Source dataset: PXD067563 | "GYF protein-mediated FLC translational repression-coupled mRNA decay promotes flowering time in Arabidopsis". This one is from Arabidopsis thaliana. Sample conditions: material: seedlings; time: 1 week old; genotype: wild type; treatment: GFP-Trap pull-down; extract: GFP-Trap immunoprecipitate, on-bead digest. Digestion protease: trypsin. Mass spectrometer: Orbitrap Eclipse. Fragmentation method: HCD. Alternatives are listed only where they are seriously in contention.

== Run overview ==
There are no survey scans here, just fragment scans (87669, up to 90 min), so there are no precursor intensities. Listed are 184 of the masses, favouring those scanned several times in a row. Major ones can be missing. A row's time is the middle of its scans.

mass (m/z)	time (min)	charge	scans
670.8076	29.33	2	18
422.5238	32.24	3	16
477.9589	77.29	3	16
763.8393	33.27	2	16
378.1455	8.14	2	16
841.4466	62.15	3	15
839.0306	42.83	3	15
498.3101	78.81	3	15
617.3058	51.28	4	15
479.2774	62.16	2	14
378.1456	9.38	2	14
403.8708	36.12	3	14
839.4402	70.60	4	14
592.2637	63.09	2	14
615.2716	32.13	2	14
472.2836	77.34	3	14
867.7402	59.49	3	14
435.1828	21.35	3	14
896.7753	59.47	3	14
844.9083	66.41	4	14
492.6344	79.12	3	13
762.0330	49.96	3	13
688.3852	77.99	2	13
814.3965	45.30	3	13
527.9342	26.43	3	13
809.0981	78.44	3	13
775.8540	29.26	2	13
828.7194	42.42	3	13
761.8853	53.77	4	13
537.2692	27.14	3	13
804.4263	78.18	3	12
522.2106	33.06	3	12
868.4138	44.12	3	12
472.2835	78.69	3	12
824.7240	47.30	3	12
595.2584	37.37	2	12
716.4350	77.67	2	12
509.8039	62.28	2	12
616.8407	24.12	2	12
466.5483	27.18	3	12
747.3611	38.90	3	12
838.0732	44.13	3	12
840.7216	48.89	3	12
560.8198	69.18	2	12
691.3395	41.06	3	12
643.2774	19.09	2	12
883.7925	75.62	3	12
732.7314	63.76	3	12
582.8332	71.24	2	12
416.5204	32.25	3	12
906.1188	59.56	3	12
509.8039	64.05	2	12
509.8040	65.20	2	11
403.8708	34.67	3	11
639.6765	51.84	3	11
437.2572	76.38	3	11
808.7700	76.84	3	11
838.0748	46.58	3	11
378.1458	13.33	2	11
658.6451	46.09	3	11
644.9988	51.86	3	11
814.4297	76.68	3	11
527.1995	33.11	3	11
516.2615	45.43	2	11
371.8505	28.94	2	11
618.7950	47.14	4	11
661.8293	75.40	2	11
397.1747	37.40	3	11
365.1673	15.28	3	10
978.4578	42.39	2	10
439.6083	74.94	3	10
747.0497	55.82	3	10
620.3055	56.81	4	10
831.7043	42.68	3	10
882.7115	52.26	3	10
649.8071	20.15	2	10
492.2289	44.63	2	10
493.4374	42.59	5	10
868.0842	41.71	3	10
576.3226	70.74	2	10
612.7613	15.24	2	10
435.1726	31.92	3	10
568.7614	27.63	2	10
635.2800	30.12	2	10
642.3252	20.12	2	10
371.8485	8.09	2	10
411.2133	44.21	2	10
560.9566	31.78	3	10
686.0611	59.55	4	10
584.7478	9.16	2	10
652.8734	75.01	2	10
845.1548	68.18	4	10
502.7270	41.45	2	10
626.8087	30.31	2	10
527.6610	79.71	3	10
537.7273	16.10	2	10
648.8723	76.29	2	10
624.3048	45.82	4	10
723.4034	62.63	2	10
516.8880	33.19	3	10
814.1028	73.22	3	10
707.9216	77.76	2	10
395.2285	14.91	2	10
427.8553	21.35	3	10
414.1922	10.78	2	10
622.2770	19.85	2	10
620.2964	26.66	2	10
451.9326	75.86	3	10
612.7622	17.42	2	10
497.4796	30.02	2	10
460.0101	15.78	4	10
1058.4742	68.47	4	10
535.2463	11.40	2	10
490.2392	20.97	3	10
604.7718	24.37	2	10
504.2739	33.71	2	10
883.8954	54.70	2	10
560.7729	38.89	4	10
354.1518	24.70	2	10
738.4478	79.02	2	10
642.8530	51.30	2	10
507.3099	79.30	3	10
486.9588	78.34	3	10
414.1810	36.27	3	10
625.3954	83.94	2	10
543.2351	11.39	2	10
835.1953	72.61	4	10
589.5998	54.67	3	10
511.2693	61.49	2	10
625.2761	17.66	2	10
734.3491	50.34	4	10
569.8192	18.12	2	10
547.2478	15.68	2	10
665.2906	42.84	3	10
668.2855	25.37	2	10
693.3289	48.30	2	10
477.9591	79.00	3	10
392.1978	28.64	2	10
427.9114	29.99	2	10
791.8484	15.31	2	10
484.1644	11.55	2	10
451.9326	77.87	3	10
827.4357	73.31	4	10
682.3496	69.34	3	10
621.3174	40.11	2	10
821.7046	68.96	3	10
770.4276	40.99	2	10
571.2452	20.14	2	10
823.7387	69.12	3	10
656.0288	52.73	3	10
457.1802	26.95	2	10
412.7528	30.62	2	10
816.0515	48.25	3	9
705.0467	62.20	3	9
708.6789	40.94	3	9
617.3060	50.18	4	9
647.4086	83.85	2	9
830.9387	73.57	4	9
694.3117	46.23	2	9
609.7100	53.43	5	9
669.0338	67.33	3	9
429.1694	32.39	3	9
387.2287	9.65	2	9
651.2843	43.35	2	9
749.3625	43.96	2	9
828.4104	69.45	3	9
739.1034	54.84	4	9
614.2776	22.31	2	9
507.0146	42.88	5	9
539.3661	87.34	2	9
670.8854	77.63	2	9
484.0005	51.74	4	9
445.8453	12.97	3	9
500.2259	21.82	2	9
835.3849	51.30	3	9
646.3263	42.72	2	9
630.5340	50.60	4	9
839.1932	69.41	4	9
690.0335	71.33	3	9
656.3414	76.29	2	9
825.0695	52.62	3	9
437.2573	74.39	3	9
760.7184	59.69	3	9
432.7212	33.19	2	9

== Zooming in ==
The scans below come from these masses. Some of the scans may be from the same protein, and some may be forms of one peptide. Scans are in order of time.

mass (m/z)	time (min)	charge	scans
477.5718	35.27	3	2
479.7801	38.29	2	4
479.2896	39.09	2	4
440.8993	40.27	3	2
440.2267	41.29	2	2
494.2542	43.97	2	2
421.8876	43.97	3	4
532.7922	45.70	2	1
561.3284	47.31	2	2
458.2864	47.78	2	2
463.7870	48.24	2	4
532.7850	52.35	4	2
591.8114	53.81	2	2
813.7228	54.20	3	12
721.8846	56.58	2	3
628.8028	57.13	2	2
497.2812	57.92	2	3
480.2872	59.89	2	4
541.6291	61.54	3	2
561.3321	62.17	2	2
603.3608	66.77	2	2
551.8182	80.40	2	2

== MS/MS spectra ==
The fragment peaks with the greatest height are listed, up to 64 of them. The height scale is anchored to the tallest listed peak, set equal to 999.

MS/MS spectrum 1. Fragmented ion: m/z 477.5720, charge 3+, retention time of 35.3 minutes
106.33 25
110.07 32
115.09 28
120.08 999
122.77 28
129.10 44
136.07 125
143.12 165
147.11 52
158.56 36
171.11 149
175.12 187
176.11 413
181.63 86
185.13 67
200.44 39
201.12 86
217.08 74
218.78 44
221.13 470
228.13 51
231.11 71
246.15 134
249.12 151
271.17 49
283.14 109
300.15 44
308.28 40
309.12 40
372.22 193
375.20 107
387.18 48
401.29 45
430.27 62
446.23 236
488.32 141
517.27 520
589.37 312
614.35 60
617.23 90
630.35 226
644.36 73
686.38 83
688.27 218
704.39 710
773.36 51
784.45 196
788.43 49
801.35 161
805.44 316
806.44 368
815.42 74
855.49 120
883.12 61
Interpreted peaks:
- H immonium, 110.07
- Y immonium, 136.07
- y1, 175.12
- y2, 246.15
- internal DAL, 300.15
- b5^2+, 309.12
- y7^2+, 372.22
- y3, 375.20
- y4, 446.23
- y5, 517.27
- b5, 617.23
- y6, 630.35
- b6, 688.27
- a7, 773.36
- b7, 801.35
Likeliest peptide: SNHYDALLAAEAR, high, 99%
Source protein: Ribonuclease TUDOR 2 (TSN2, Q9FLT0) (or a close relative)
Likely interfering peptide: FTDTSLIR (2+), giving b2 249.12, y3 401.29, y4 488.32, y5 589.37, y6 704.39, y7 805.44

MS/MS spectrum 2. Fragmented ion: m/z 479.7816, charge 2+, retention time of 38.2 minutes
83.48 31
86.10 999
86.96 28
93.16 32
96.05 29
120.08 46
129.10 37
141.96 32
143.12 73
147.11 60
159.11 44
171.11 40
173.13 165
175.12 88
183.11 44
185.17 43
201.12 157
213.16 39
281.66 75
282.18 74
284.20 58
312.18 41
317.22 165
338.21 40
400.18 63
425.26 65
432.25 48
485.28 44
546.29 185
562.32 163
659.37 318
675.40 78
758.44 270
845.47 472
Interpreted peaks:
- L/I immonium, 86.10
- y1-18, 129.10
- internal GL-28, 143.12
- y1, 147.11
- internal GL, 171.11
- a2, 173.13
- b2-18, 183.11
- internal VL-28, 185.17
- b2, 201.12
- internal VL, 213.16
- b3-18, 282.18
- y3, 317.22
- internal LNDG, 400.18
- y4, 432.25
- y5, 546.29
- y6, 659.37
- y7, 758.44
- y8, 845.47
Likeliest peptide: ISVLNDGLK, high, 99%
Source protein: Small ribosomal subunit protein uS8x (RPS15AD, Q9LX88)

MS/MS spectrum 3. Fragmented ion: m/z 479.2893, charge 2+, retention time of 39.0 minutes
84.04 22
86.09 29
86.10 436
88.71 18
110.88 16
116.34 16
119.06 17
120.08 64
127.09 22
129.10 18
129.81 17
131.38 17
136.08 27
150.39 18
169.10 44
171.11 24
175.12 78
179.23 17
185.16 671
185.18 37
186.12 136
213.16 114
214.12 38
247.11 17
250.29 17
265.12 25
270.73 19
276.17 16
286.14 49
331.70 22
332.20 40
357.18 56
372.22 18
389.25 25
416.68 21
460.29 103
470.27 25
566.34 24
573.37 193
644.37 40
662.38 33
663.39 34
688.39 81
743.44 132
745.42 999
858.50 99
Interpreted peaks:
- L/I immonium, 86.10
- internal IG, 171.11
- y1, 175.12
- a2, 185.16
- b2, 213.16
- y2, 276.17
- internal IGD, 286.14
- internal GDIA, 357.18
- y3-17, 372.22
- y3, 389.25
- y4, 460.29
- y5, 573.37
- y6, 688.39
- y7, 745.42
- y8, 858.50
Likeliest peptide: VIGDIAITR, high, 99%
Source protein: Glutamate synthase 1 [NADH], chloroplastic (GLT1, Q9LV03)

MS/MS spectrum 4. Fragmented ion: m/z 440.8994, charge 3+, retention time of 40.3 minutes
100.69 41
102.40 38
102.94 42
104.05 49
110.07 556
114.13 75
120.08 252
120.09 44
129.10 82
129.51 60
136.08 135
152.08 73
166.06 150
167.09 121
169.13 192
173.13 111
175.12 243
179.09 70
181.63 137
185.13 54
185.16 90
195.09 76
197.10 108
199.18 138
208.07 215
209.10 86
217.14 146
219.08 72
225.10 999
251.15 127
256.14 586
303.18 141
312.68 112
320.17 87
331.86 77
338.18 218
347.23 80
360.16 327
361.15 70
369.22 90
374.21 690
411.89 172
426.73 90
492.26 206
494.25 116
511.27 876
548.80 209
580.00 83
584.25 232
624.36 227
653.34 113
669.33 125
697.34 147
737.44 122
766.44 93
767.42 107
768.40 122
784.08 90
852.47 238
Interpreted peaks:
- M immonium, 104.05
- H immonium, 110.07
- y1, 175.12
- a2, 197.10
- internal HA, 209.10
- b2, 225.10
- internal HL, 251.15
- y4^2+, 256.14
- y2, 303.18
- y5^2+, 312.68
- b3-18, 320.17
- b3, 338.18
- internal LMD, 360.16
- y6^2+, 369.22
- y3, 374.21
- y10^3+, 411.89
- y7^2+, 426.73
- y8^2+, 492.26
- y4-17, 494.25
- y4, 511.27
- y9^2+, 548.80
- b5, 584.25
- y5, 624.36
- a6, 669.33
- b6, 697.34
- y6, 737.44
- y7, 852.47
Likeliest peptide: SHLMDLLHAQR, high, 99%
Source protein: DEAD-box ATP-dependent RNA helicase 11 (RH11, Q8LA13) (or a close relative)

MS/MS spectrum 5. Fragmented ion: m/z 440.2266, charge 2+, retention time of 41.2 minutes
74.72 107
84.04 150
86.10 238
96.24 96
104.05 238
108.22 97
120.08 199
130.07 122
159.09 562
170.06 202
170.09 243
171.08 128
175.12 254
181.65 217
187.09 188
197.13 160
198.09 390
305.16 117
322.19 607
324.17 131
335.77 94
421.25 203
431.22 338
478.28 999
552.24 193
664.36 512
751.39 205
Interpreted peaks:
- Q-17 immonium, 84.04
- F immonium, 120.08
- W immonium, 159.09
- y1, 175.12
- b2-18, 198.09
- y2-17, 305.16
- y2, 322.19
- y5-17^2+, 324.17
- y3, 421.25
- precursor-18^2+, 431.22
- y4, 478.28
- y5, 664.36
- y6, 751.39
Likeliest peptide: QSWGVFR, high, 99%
Source protein: N-carbamoylputrescine amidase (AT9943_LOCUS7837, A0A7G2EBJ1)

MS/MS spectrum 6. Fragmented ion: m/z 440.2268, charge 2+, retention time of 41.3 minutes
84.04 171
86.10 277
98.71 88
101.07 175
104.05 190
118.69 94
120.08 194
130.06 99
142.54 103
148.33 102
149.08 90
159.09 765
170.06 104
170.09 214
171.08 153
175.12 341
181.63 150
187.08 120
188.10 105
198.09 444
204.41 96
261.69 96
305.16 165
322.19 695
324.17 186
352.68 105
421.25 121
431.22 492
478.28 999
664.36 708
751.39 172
The same precursor as scan 5 and at about the same time. The peaks in common include that scan's y1, y2, y3, y4, y5 and y6.
Interpreted peaks:
- Q-17 immonium, 84.04
- a1, 101.07
- F immonium, 120.08
- W immonium, 159.09
- y1, 175.12
- a2, 188.10
- b2-18, 198.09
- y2-17, 305.16
- y2, 322.19
- y5-17^2+, 324.17
- y3, 421.25
- precursor-18^2+, 431.22
- y4, 478.28
- y5, 664.36
- y6, 751.39
Likeliest peptide: QSWGVFR, high, 99%
Source protein: N-carbamoylputrescine amidase (AT9943_LOCUS7837, A0A7G2EBJ1)

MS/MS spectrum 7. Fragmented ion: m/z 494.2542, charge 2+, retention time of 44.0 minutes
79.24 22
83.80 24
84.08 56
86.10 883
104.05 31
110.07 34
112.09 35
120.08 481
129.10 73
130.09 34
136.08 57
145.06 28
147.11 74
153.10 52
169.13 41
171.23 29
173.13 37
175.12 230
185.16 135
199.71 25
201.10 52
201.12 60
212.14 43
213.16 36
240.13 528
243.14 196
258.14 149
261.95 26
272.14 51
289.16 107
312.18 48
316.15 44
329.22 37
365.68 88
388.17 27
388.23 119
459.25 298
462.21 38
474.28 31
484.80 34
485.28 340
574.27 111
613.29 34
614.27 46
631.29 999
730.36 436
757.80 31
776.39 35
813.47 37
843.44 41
Interpreted peaks:
- L/I immonium, 86.10
- H immonium, 110.07
- R-17 immonium, 112.09
- F immonium, 120.08
- b2, 145.06
- internal SL-28, 173.13
- y1, 175.12
- internal LV-28, 185.16
- internal SL, 201.12
- internal LV, 213.16
- b3-18, 240.13
- b3, 258.14
- y2, 312.18
- y5^2+, 316.15
- y6^2+, 365.68
- y3, 459.25
- y4, 574.27
- y5-17, 614.27
- y5, 631.29
- y6, 730.36
- y7, 843.44
Likeliest peptide: GSLVGDFHR, high, 99%
Source protein: Fructose-1,6-bisphosphatase 1, chloroplastic (CFBP1, P25851)

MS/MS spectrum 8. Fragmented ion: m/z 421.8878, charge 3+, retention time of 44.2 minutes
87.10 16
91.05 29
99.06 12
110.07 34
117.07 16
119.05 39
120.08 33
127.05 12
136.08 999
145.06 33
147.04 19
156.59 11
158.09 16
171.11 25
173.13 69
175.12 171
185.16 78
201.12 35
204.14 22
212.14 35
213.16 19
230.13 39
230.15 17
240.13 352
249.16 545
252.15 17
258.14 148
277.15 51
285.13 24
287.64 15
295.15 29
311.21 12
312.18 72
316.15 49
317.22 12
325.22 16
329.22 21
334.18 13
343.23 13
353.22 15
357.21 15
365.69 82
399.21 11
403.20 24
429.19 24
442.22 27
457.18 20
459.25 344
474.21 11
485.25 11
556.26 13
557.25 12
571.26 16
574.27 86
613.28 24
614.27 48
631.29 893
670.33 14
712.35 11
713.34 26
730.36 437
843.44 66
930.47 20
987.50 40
Against scan 7, this peptide measures about 276.15 Da heavier. Shared peaks include that scan's y2, y3, y4, y5, y5^2+, y6, y6^2+ and y7.
Interpreted peaks:
- H immonium, 110.07
- internal GS-28, 117.07
- F immonium, 120.08
- internal GS-18, 127.05
- Y immonium, 136.08
- internal GS, 145.06
- y2^2+, 156.59
- y1-17, 158.09
- internal IG, 171.11
- internal SL-28, 173.13
- y1, 175.12
- internal LV-28, 185.16
- internal SL, 201.12
- internal LV, 213.16
- y3^2+, 230.13
- internal IGS-18, 240.13
- a2, 249.16
- internal IGS, 258.14
- b2, 277.15
- internal FH, 285.13
- y4^2+, 287.64
- y2-17, 295.15
- y2, 312.18
- y5^2+, 316.15
- b3, 334.18
- internal GSLV, 357.21
- y6^2+, 365.69
- b4-18, 403.20
- y3-17, 442.22
- internal GDFH, 457.18
- y3, 459.25
- y9-18^2+, 485.25
- y4-18, 556.26
- y4-17, 557.25
- y4, 574.27
- y5-18, 613.28
- y5-17, 614.27
- y5, 631.29
- y6-18, 712.35
- y6-17, 713.34
- y6, 730.36
- y7, 843.44
- y8, 930.47
- y9, 987.50
Likeliest peptide: YIGSLVGDFHR, high, 99%
Source protein: Fructose-1,6-bisphosphatase 1, chloroplastic (CFBP1, P25851)

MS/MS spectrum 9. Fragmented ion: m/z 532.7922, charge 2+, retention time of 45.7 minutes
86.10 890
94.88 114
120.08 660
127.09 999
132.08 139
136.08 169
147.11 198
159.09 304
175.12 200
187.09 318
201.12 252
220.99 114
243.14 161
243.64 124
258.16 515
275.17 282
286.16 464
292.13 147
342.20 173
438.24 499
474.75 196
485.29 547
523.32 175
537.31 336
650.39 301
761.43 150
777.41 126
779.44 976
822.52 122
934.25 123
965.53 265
Interpreted peaks:
- L/I immonium, 86.10
- Y immonium, 136.08
- y1, 147.11
- W immonium, 159.09
- a2, 258.16
- y2, 275.17
- b2, 286.16
- internal YQ, 292.13
- internal EIV, 342.20
- y3, 438.24
- y7-17^2+, 474.75
- y4, 537.31
- y5, 650.39
- y6-18, 761.43
- y6, 779.44
- y7, 965.53
Likeliest peptide: VWEIVYQK, high, 99%
Source protein: hypothetical protein (AT9943_LOCUS14412, A0A7G2EYW1)

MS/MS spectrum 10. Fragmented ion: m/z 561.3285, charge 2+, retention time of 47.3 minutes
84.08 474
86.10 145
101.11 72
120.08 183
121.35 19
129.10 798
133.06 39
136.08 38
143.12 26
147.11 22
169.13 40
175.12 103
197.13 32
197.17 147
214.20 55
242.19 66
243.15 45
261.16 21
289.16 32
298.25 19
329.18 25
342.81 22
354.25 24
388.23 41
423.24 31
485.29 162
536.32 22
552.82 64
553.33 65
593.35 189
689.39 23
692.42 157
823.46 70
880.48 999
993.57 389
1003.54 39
Interpreted peaks:
- K-17 immonium, 84.08
- L/I immonium, 86.10
- a1, 101.11
- F immonium, 120.08
- y1, 175.12
- a2, 214.20
- b2, 242.19
- internal LF, 261.16
- y3, 423.24
- y4, 536.32
- precursor-17^2+, 552.82
- y5, 593.35
- y6, 692.42
- y7, 823.46
- y8, 880.48
- y9, 993.57
Likeliest peptide: KIGMVGLFTR, high, 99%
Source protein: Mitochondrial phosphate carrier protein 3, mitochondrial (MPT3, Q9FMU6)

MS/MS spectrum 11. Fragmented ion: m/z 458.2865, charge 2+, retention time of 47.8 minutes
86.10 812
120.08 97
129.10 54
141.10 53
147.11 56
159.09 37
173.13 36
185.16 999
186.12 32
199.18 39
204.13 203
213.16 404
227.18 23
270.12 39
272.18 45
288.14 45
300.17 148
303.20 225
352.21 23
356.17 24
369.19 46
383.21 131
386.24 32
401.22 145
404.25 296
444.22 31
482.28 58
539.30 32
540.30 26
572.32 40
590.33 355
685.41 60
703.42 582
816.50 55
Interpreted peaks:
- L/I immonium, 86.10
- y1-18, 129.10
- y1, 147.11
- W immonium, 159.09
- a2, 185.16
- y2-18, 186.12
- internal II-28, 199.18
- y2, 204.13
- b2, 213.16
- internal II, 227.18
- internal WT-18, 270.12
- internal IW-28, 272.18
- internal WT, 288.14
- internal IW, 300.17
- y3, 303.20
- y6^2+, 352.21
- internal IWT-18, 383.21
- y4-18, 386.24
- internal IWT, 401.22
- y4, 404.25
- y5-18, 572.32
- y5, 590.33
- y6-18, 685.41
- y6, 703.42
- y7, 816.50
Likeliest peptide: VIIWTVGK, high, 99%
Source protein: Protein transport protein SEC13 homolog B (SEC13B, O64740)

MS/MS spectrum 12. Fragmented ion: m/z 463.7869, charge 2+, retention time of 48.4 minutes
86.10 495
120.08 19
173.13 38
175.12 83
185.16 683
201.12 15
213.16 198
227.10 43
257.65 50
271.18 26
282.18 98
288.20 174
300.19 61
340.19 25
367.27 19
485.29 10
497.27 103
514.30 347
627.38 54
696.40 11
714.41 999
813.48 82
Interpreted peaks:
- L/I immonium, 86.10
- internal SL-28, 173.13
- y1, 175.12
- a2, 185.16
- internal SL, 201.12
- b2, 213.16
- internal PE, 227.10
- y4^2+, 257.65
- y2-17, 271.18
- b3-18, 282.18
- y2, 288.20
- b3, 300.19
- internal LPE, 340.19
- y4-17, 497.27
- y4, 514.30
- y5, 627.38
- y6-18, 696.40
- y6, 714.41
- y7, 813.48
Likeliest peptide: LVSLPEIR, high, 99%
Source protein: Large ribosomal subunit protein bL9c (RPL9, P25864)

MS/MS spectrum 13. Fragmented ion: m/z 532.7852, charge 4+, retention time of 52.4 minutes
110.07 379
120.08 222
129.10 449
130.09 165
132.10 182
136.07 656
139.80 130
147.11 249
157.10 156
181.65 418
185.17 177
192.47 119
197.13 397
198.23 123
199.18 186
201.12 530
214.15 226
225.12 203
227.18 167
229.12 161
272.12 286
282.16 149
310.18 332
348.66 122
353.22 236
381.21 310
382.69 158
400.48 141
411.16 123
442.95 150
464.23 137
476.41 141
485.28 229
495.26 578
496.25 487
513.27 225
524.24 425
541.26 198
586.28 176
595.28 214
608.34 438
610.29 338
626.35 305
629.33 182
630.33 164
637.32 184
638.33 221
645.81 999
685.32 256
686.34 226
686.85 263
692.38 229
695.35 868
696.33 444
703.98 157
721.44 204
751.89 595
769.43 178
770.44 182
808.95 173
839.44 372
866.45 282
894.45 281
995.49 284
Interpreted peaks:
- H immonium, 110.07
- F immonium, 120.08
- y1-18, 129.10
- y1-17, 130.09
- Y immonium, 136.07
- y1, 147.11
- internal GV, 157.10
- internal VT, 201.12
- a2, 214.15
- b2-17, 225.12
- internal DI, 229.12
- internal GVD, 272.12
- y2, 310.18
- y3, 381.21
- b5-18, 495.26
- b5-17, 496.25
- b5, 513.27
- y10-18^2+, 586.28
- b6-18, 608.34
- b6, 626.35
- y5, 629.33
- y11^2+, 645.81
- y12-18^2+, 686.34
- y12-17^2+, 686.85
- y12^2+, 695.35
- b7-18, 721.44
- y13^2+, 751.89
- y7, 894.45
- y8, 995.49
Likeliest peptide: QLGVDILVTGHTHQFTAYK, high, 99%
Source protein: Vacuolar protein sorting-associated protein 29 (VPS29, Q9STT2)

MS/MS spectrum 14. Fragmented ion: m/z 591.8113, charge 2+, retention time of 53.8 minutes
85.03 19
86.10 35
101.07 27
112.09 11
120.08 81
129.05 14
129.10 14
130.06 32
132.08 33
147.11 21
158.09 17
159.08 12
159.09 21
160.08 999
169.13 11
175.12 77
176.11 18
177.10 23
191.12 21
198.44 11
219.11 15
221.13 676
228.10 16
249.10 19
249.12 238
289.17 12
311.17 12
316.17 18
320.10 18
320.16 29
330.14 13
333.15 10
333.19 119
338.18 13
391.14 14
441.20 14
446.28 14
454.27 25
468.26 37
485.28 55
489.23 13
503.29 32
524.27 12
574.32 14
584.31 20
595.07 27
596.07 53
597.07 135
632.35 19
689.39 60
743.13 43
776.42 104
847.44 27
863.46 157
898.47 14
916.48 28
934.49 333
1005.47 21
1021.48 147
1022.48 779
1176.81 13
Interpreted peaks:
- L/I immonium, 86.10
- F immonium, 120.08
- y1-18, 129.10
- y1, 147.11
- W immonium, 159.09
- a2, 221.13
- b2, 249.12
- y2-17, 316.17
- b3, 320.16
- y2, 333.19
- y3, 446.28
- y4, 503.29
- y6, 689.39
- y7, 776.42
- y8, 863.46
- y9-18, 916.48
- y9, 934.49
Likeliest peptide: TFASSVSGIWK, high, 99%
Source protein: Uncharacterized protein At2g44760 (O80515)

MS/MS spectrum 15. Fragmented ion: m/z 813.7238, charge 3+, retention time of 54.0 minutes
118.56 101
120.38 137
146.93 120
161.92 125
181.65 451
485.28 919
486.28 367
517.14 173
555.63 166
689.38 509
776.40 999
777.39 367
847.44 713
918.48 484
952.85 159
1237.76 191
Interpreted peaks: none made
Likeliest peptide: unknown

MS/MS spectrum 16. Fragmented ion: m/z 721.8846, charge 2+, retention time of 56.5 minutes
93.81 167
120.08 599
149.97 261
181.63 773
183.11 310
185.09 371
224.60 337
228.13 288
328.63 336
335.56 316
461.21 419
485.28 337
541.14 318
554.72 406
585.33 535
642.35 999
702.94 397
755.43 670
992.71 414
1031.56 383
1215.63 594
Interpreted peaks:
- F immonium, 120.08
- internal PS, 185.09
- b2, 228.13
- y5, 585.33
- y6, 642.35
- y7, 755.43
- y9, 1031.56
- y11, 1215.63
Likeliest peptide: LNPSFEIGPDVVR, fairly high, 90%
Source protein: Uncharacterized protein (At5g39080, A0A654G6D8)

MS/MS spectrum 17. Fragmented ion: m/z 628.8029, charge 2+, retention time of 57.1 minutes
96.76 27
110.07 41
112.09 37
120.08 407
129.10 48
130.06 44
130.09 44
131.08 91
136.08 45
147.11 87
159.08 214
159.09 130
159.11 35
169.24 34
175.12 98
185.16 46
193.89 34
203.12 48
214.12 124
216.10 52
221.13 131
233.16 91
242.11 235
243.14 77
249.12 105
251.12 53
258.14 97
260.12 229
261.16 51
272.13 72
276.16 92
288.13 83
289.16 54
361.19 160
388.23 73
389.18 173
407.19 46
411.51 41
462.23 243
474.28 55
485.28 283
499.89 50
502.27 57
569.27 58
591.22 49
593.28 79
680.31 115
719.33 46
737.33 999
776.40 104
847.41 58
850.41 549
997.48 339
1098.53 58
Interpreted peaks:
- F immonium, 120.08
- y1-18, 129.10
- y1-17, 130.09
- a2, 131.08
- y1, 147.11
- b2, 159.08
- W immonium, 159.09
- internal TF-28, 221.13
- internal FL-28, 233.16
- b3-18, 242.11
- internal TF, 249.12
- y2-18, 258.14
- b3, 260.12
- internal FL, 261.16
- y2, 276.16
- b4-18, 389.18
- b4, 407.19
- y3, 462.23
- b5-18, 502.27
- y10-18^2+, 569.27
- y4, 593.28
- y5, 680.31
- y6, 737.33
- y7, 850.41
- y8, 997.48
- y9, 1098.53
Likeliest peptide: TGTFLGSMWEK, high, 99%
Source protein: Ribonuclease TUDOR 2 (TSN2, Q9FLT0)

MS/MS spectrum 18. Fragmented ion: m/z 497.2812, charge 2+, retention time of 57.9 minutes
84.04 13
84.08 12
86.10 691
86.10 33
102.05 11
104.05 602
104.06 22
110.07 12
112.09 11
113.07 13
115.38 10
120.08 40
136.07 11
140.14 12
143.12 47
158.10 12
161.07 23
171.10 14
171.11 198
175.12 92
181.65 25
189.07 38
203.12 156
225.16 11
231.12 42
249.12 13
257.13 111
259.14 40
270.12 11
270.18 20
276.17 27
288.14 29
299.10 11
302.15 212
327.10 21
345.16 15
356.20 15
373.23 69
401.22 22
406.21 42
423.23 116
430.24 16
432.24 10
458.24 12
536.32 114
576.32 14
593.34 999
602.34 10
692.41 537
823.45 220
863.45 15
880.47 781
Against scan 10, this peptide measures about 128.09 Da lighter. Recurring here: that scan's y1, y3, y4, y5, y6, y7 and y8.
Interpreted peaks:
- L/I immonium, 86.10
- M immonium, 104.05
- R-17 immonium, 112.09
- F immonium, 120.08
- a2, 143.12
- internal GM-28, 161.07
- b2, 171.11
- y1, 175.12
- internal GM, 189.07
- internal MV-28, 203.12
- internal MV, 231.12
- internal FT, 249.12
- y2-17, 259.14
- internal VGL, 270.18
- y2, 276.17
- internal GMV, 288.14
- b3, 302.15
- internal GMVG, 345.16
- a4, 373.23
- b4, 401.22
- y3-17, 406.21
- y3, 423.23
- b5, 458.24
- y4, 536.32
- y5-17, 576.32
- y5, 593.34
- y6, 692.41
- y7, 823.45
- y8-17, 863.45
- y8, 880.47
Likeliest peptide: IGMVGLFTR, high, 99%
Source protein: Mitochondrial phosphate carrier protein 3, mitochondrial (MPT3, Q9FMU6)

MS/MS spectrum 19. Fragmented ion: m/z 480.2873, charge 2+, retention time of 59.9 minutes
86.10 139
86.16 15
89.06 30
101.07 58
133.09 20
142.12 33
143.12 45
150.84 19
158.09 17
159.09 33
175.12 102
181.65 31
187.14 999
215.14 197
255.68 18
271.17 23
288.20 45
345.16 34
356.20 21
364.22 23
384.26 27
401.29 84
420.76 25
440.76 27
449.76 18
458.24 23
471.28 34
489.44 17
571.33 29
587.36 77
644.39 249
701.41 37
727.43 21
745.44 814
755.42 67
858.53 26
Interpreted peaks:
- L/I immonium, 86.10
- y1-17, 158.09
- W immonium, 159.09
- y1, 175.12
- a2, 187.14
- b2, 215.14
- y2-17, 271.17
- y2, 288.20
- internal TGW, 345.16
- y6-18^2+, 364.22
- y3-17, 384.26
- y3, 401.29
- y7-18^2+, 420.76
- internal LTGW, 458.24
- precursor-18^2+, 471.28
- y4, 587.36
- y5, 644.39
- y6-18, 727.43
- y6, 745.44
- y7, 858.53
Likeliest peptide: TLTGWLLR, high, 99%
Source protein: Fructose-1,6-bisphosphatase 1, chloroplastic (CFBP1, P25851)

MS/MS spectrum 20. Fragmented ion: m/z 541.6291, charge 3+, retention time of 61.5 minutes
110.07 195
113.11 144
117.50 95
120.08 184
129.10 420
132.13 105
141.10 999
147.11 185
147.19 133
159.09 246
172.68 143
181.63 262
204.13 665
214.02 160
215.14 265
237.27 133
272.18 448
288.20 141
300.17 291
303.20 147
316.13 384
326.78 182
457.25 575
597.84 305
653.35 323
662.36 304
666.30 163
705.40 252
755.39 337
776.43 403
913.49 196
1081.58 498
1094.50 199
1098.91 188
Interpreted peaks:
- H immonium, 110.07
- y1-18, 129.10
- y1, 147.11
- W immonium, 159.09
- y2, 204.13
- a2, 272.18
- b2, 300.17
- y3, 303.20
- internal WE, 316.13
- y9^2+, 457.25
- y12^2+, 597.84
- y13-18^2+, 653.35
- y13^2+, 662.36
- y7, 705.40
- y14^2+, 755.39
- y8, 776.43
- y9, 913.49
- y11, 1081.58
Likeliest peptide: IWELPAHAMTGLVGK, high, 99%
Source protein: 4-alpha-glucanotransferase DPE2 (DPE2, Q8RXD9)

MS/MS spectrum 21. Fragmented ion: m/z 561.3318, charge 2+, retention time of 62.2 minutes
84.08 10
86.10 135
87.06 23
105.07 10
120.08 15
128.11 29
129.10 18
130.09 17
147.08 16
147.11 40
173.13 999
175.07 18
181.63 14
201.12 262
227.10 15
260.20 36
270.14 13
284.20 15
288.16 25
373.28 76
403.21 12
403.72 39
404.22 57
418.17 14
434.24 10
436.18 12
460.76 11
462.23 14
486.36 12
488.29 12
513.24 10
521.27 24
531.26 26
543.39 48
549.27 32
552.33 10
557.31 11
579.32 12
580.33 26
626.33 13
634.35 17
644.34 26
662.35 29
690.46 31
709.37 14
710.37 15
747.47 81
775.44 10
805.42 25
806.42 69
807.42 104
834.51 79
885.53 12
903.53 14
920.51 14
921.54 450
Interpreted peaks:
- K-17 immonium, 84.08
- L/I immonium, 86.10
- F immonium, 120.08
- y1-18, 129.10
- y1-17, 130.09
- internal SS-28, 147.08
- y1, 147.11
- a2, 173.13
- internal SS, 175.07
- b2, 201.12
- y2, 260.20
- b3-18, 270.14
- internal GIL, 284.20
- b3, 288.16
- y3, 373.28
- y4, 486.36
- y5, 543.39
- precursor-18^2+, 552.33
- y6, 690.46
- y7, 747.47
- y8, 834.51
- y9-18, 903.53
- y9, 921.54
Likeliest peptide: SISSGFGILLK, high, 99%
Source protein: Mitochondrial phosphate carrier protein 3, mitochondrial (MPT3, Q9FMU6)

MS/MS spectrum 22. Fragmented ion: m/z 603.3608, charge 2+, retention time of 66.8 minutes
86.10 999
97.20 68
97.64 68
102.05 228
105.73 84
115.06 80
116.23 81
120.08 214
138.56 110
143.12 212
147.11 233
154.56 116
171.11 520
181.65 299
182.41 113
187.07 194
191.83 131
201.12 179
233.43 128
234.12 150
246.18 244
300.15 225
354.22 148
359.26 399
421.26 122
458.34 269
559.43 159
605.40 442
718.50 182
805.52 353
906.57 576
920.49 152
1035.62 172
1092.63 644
Interpreted peaks:
- L/I immonium, 86.10
- E immonium, 102.05
- F immonium, 120.08
- a2, 143.12
- y1, 147.11
- b2, 171.11
- internal GE, 187.07
- internal SL, 201.12
- y2, 246.18
- b3, 300.15
- y3, 359.26
- y4, 458.34
- y5, 605.40
- y6, 718.50
- y7, 805.52
- y8, 906.57
- y9, 1035.62
- y10, 1092.63
Likeliest peptide: LGETSLFVLVK, high, 99%
Source protein: Adenine phosphoribosyltransferase 1, chloroplastic (APT1, P31166)

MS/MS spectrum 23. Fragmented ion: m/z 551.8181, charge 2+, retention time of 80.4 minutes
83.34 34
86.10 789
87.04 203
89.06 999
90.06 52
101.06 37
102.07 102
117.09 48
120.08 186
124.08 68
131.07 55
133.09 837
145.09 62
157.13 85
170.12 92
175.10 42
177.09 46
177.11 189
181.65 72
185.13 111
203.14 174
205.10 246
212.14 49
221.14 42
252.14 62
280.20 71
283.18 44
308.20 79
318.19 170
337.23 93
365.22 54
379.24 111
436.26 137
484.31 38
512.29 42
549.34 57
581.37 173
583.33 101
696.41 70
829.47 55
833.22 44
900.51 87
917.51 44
Interpreted peaks:
- L/I immonium, 86.10
- y1, 90.06
- F immonium, 120.08
- y2-18, 185.13
- y2, 203.14
- b2, 205.10
- internal GPP, 252.14
- internal PPI, 308.20
- b3, 318.19
- internal GPPI, 365.22
- internal PPIA, 379.24
- y6, 581.37
- b8, 829.47
- b9, 900.51
Likeliest peptide: GFIFGPPIALA, low, 50%; or GFLFGPPIALA, low, 50%
I/L variants: identical fragment masses.
Source protein: Adenine phosphoribosyltransferase 1, chloroplastic (APT1, P31166) (or a close relative)

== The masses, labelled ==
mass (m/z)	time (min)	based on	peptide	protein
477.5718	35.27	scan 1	SNHYDALLAAEAR	TSN2 (or a close relative)
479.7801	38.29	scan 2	ISVLNDGLK	RPS15AD
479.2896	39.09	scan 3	VIGDIAITR	GLT1
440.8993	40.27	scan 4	SHLMDLLHAQR	RH11 (or a close relative)
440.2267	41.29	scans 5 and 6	QSWGVFR	N-carbamoylputrescine amidase (A0A7G2EBJ1)
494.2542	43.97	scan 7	GSLVGDFHR	CFBP1
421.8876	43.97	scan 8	YIGSLVGDFHR	CFBP1
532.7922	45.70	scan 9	VWEIVYQK	hypothetical protein (A0A7G2EYW1)
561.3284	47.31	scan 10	KIGMVGLFTR	MPT3
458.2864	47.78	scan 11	VIIWTVGK	SEC13B
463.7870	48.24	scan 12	LVSLPEIR	RPL9
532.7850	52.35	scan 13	QLGVDILVTGHTHQFTAYK	VPS29
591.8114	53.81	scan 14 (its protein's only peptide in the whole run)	TFASSVSGIWK	Uncharacterized protein At2g44760 (O80515) (rests on one peptide)
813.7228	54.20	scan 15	no label	-
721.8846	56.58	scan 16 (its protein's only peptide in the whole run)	LNPSFEIGPDVVR	Uncharacterized protein (A0A654G6D8) (rests on one peptide)
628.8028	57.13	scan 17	TGTFLGSMWEK	TSN2
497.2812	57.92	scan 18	IGMVGLFTR	MPT3
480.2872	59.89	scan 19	TLTGWLLR	CFBP1
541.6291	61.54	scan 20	IWELPAHAMTGLVGK	DPE2
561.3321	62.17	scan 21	SISSGFGILLK	MPT3
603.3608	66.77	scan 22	LGETSLFVLVK	APT1
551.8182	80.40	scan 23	GFIFGPPIALA (I or L uncertain)	APT1 (or a close relative)

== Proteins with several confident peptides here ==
- Scans 1 and 17: 2 peptides of Ribonuclease TUDOR 2 (TSN2, Q9FLT0). These scans cover residues 529-541 and 651-661 of its 985 residues. 1 of the peptides could also come from a close relative.
- Scans 7, 8 and 19: 3 peptides of Fructose-1,6-bisphosphatase 1, chloroplastic (CFBP1, P25851). These scans cover residues 82-89 and 329-339 of its 417 residues.
- Scans 10, 18 and 21: 3 peptides of Mitochondrial phosphate carrier protein 3, mitochondrial (MPT3, Q9FMU6). These scans cover residues 115-125 and 318-327 of its 375 residues.
- Scans 22 and 23: 2 peptides of Adenine phosphoribosyltransferase 1, chloroplastic (APT1, P31166). These scans cover residues 130-140 and 230-240 of its 243 residues. 1 of the peptides could also come from a close relative.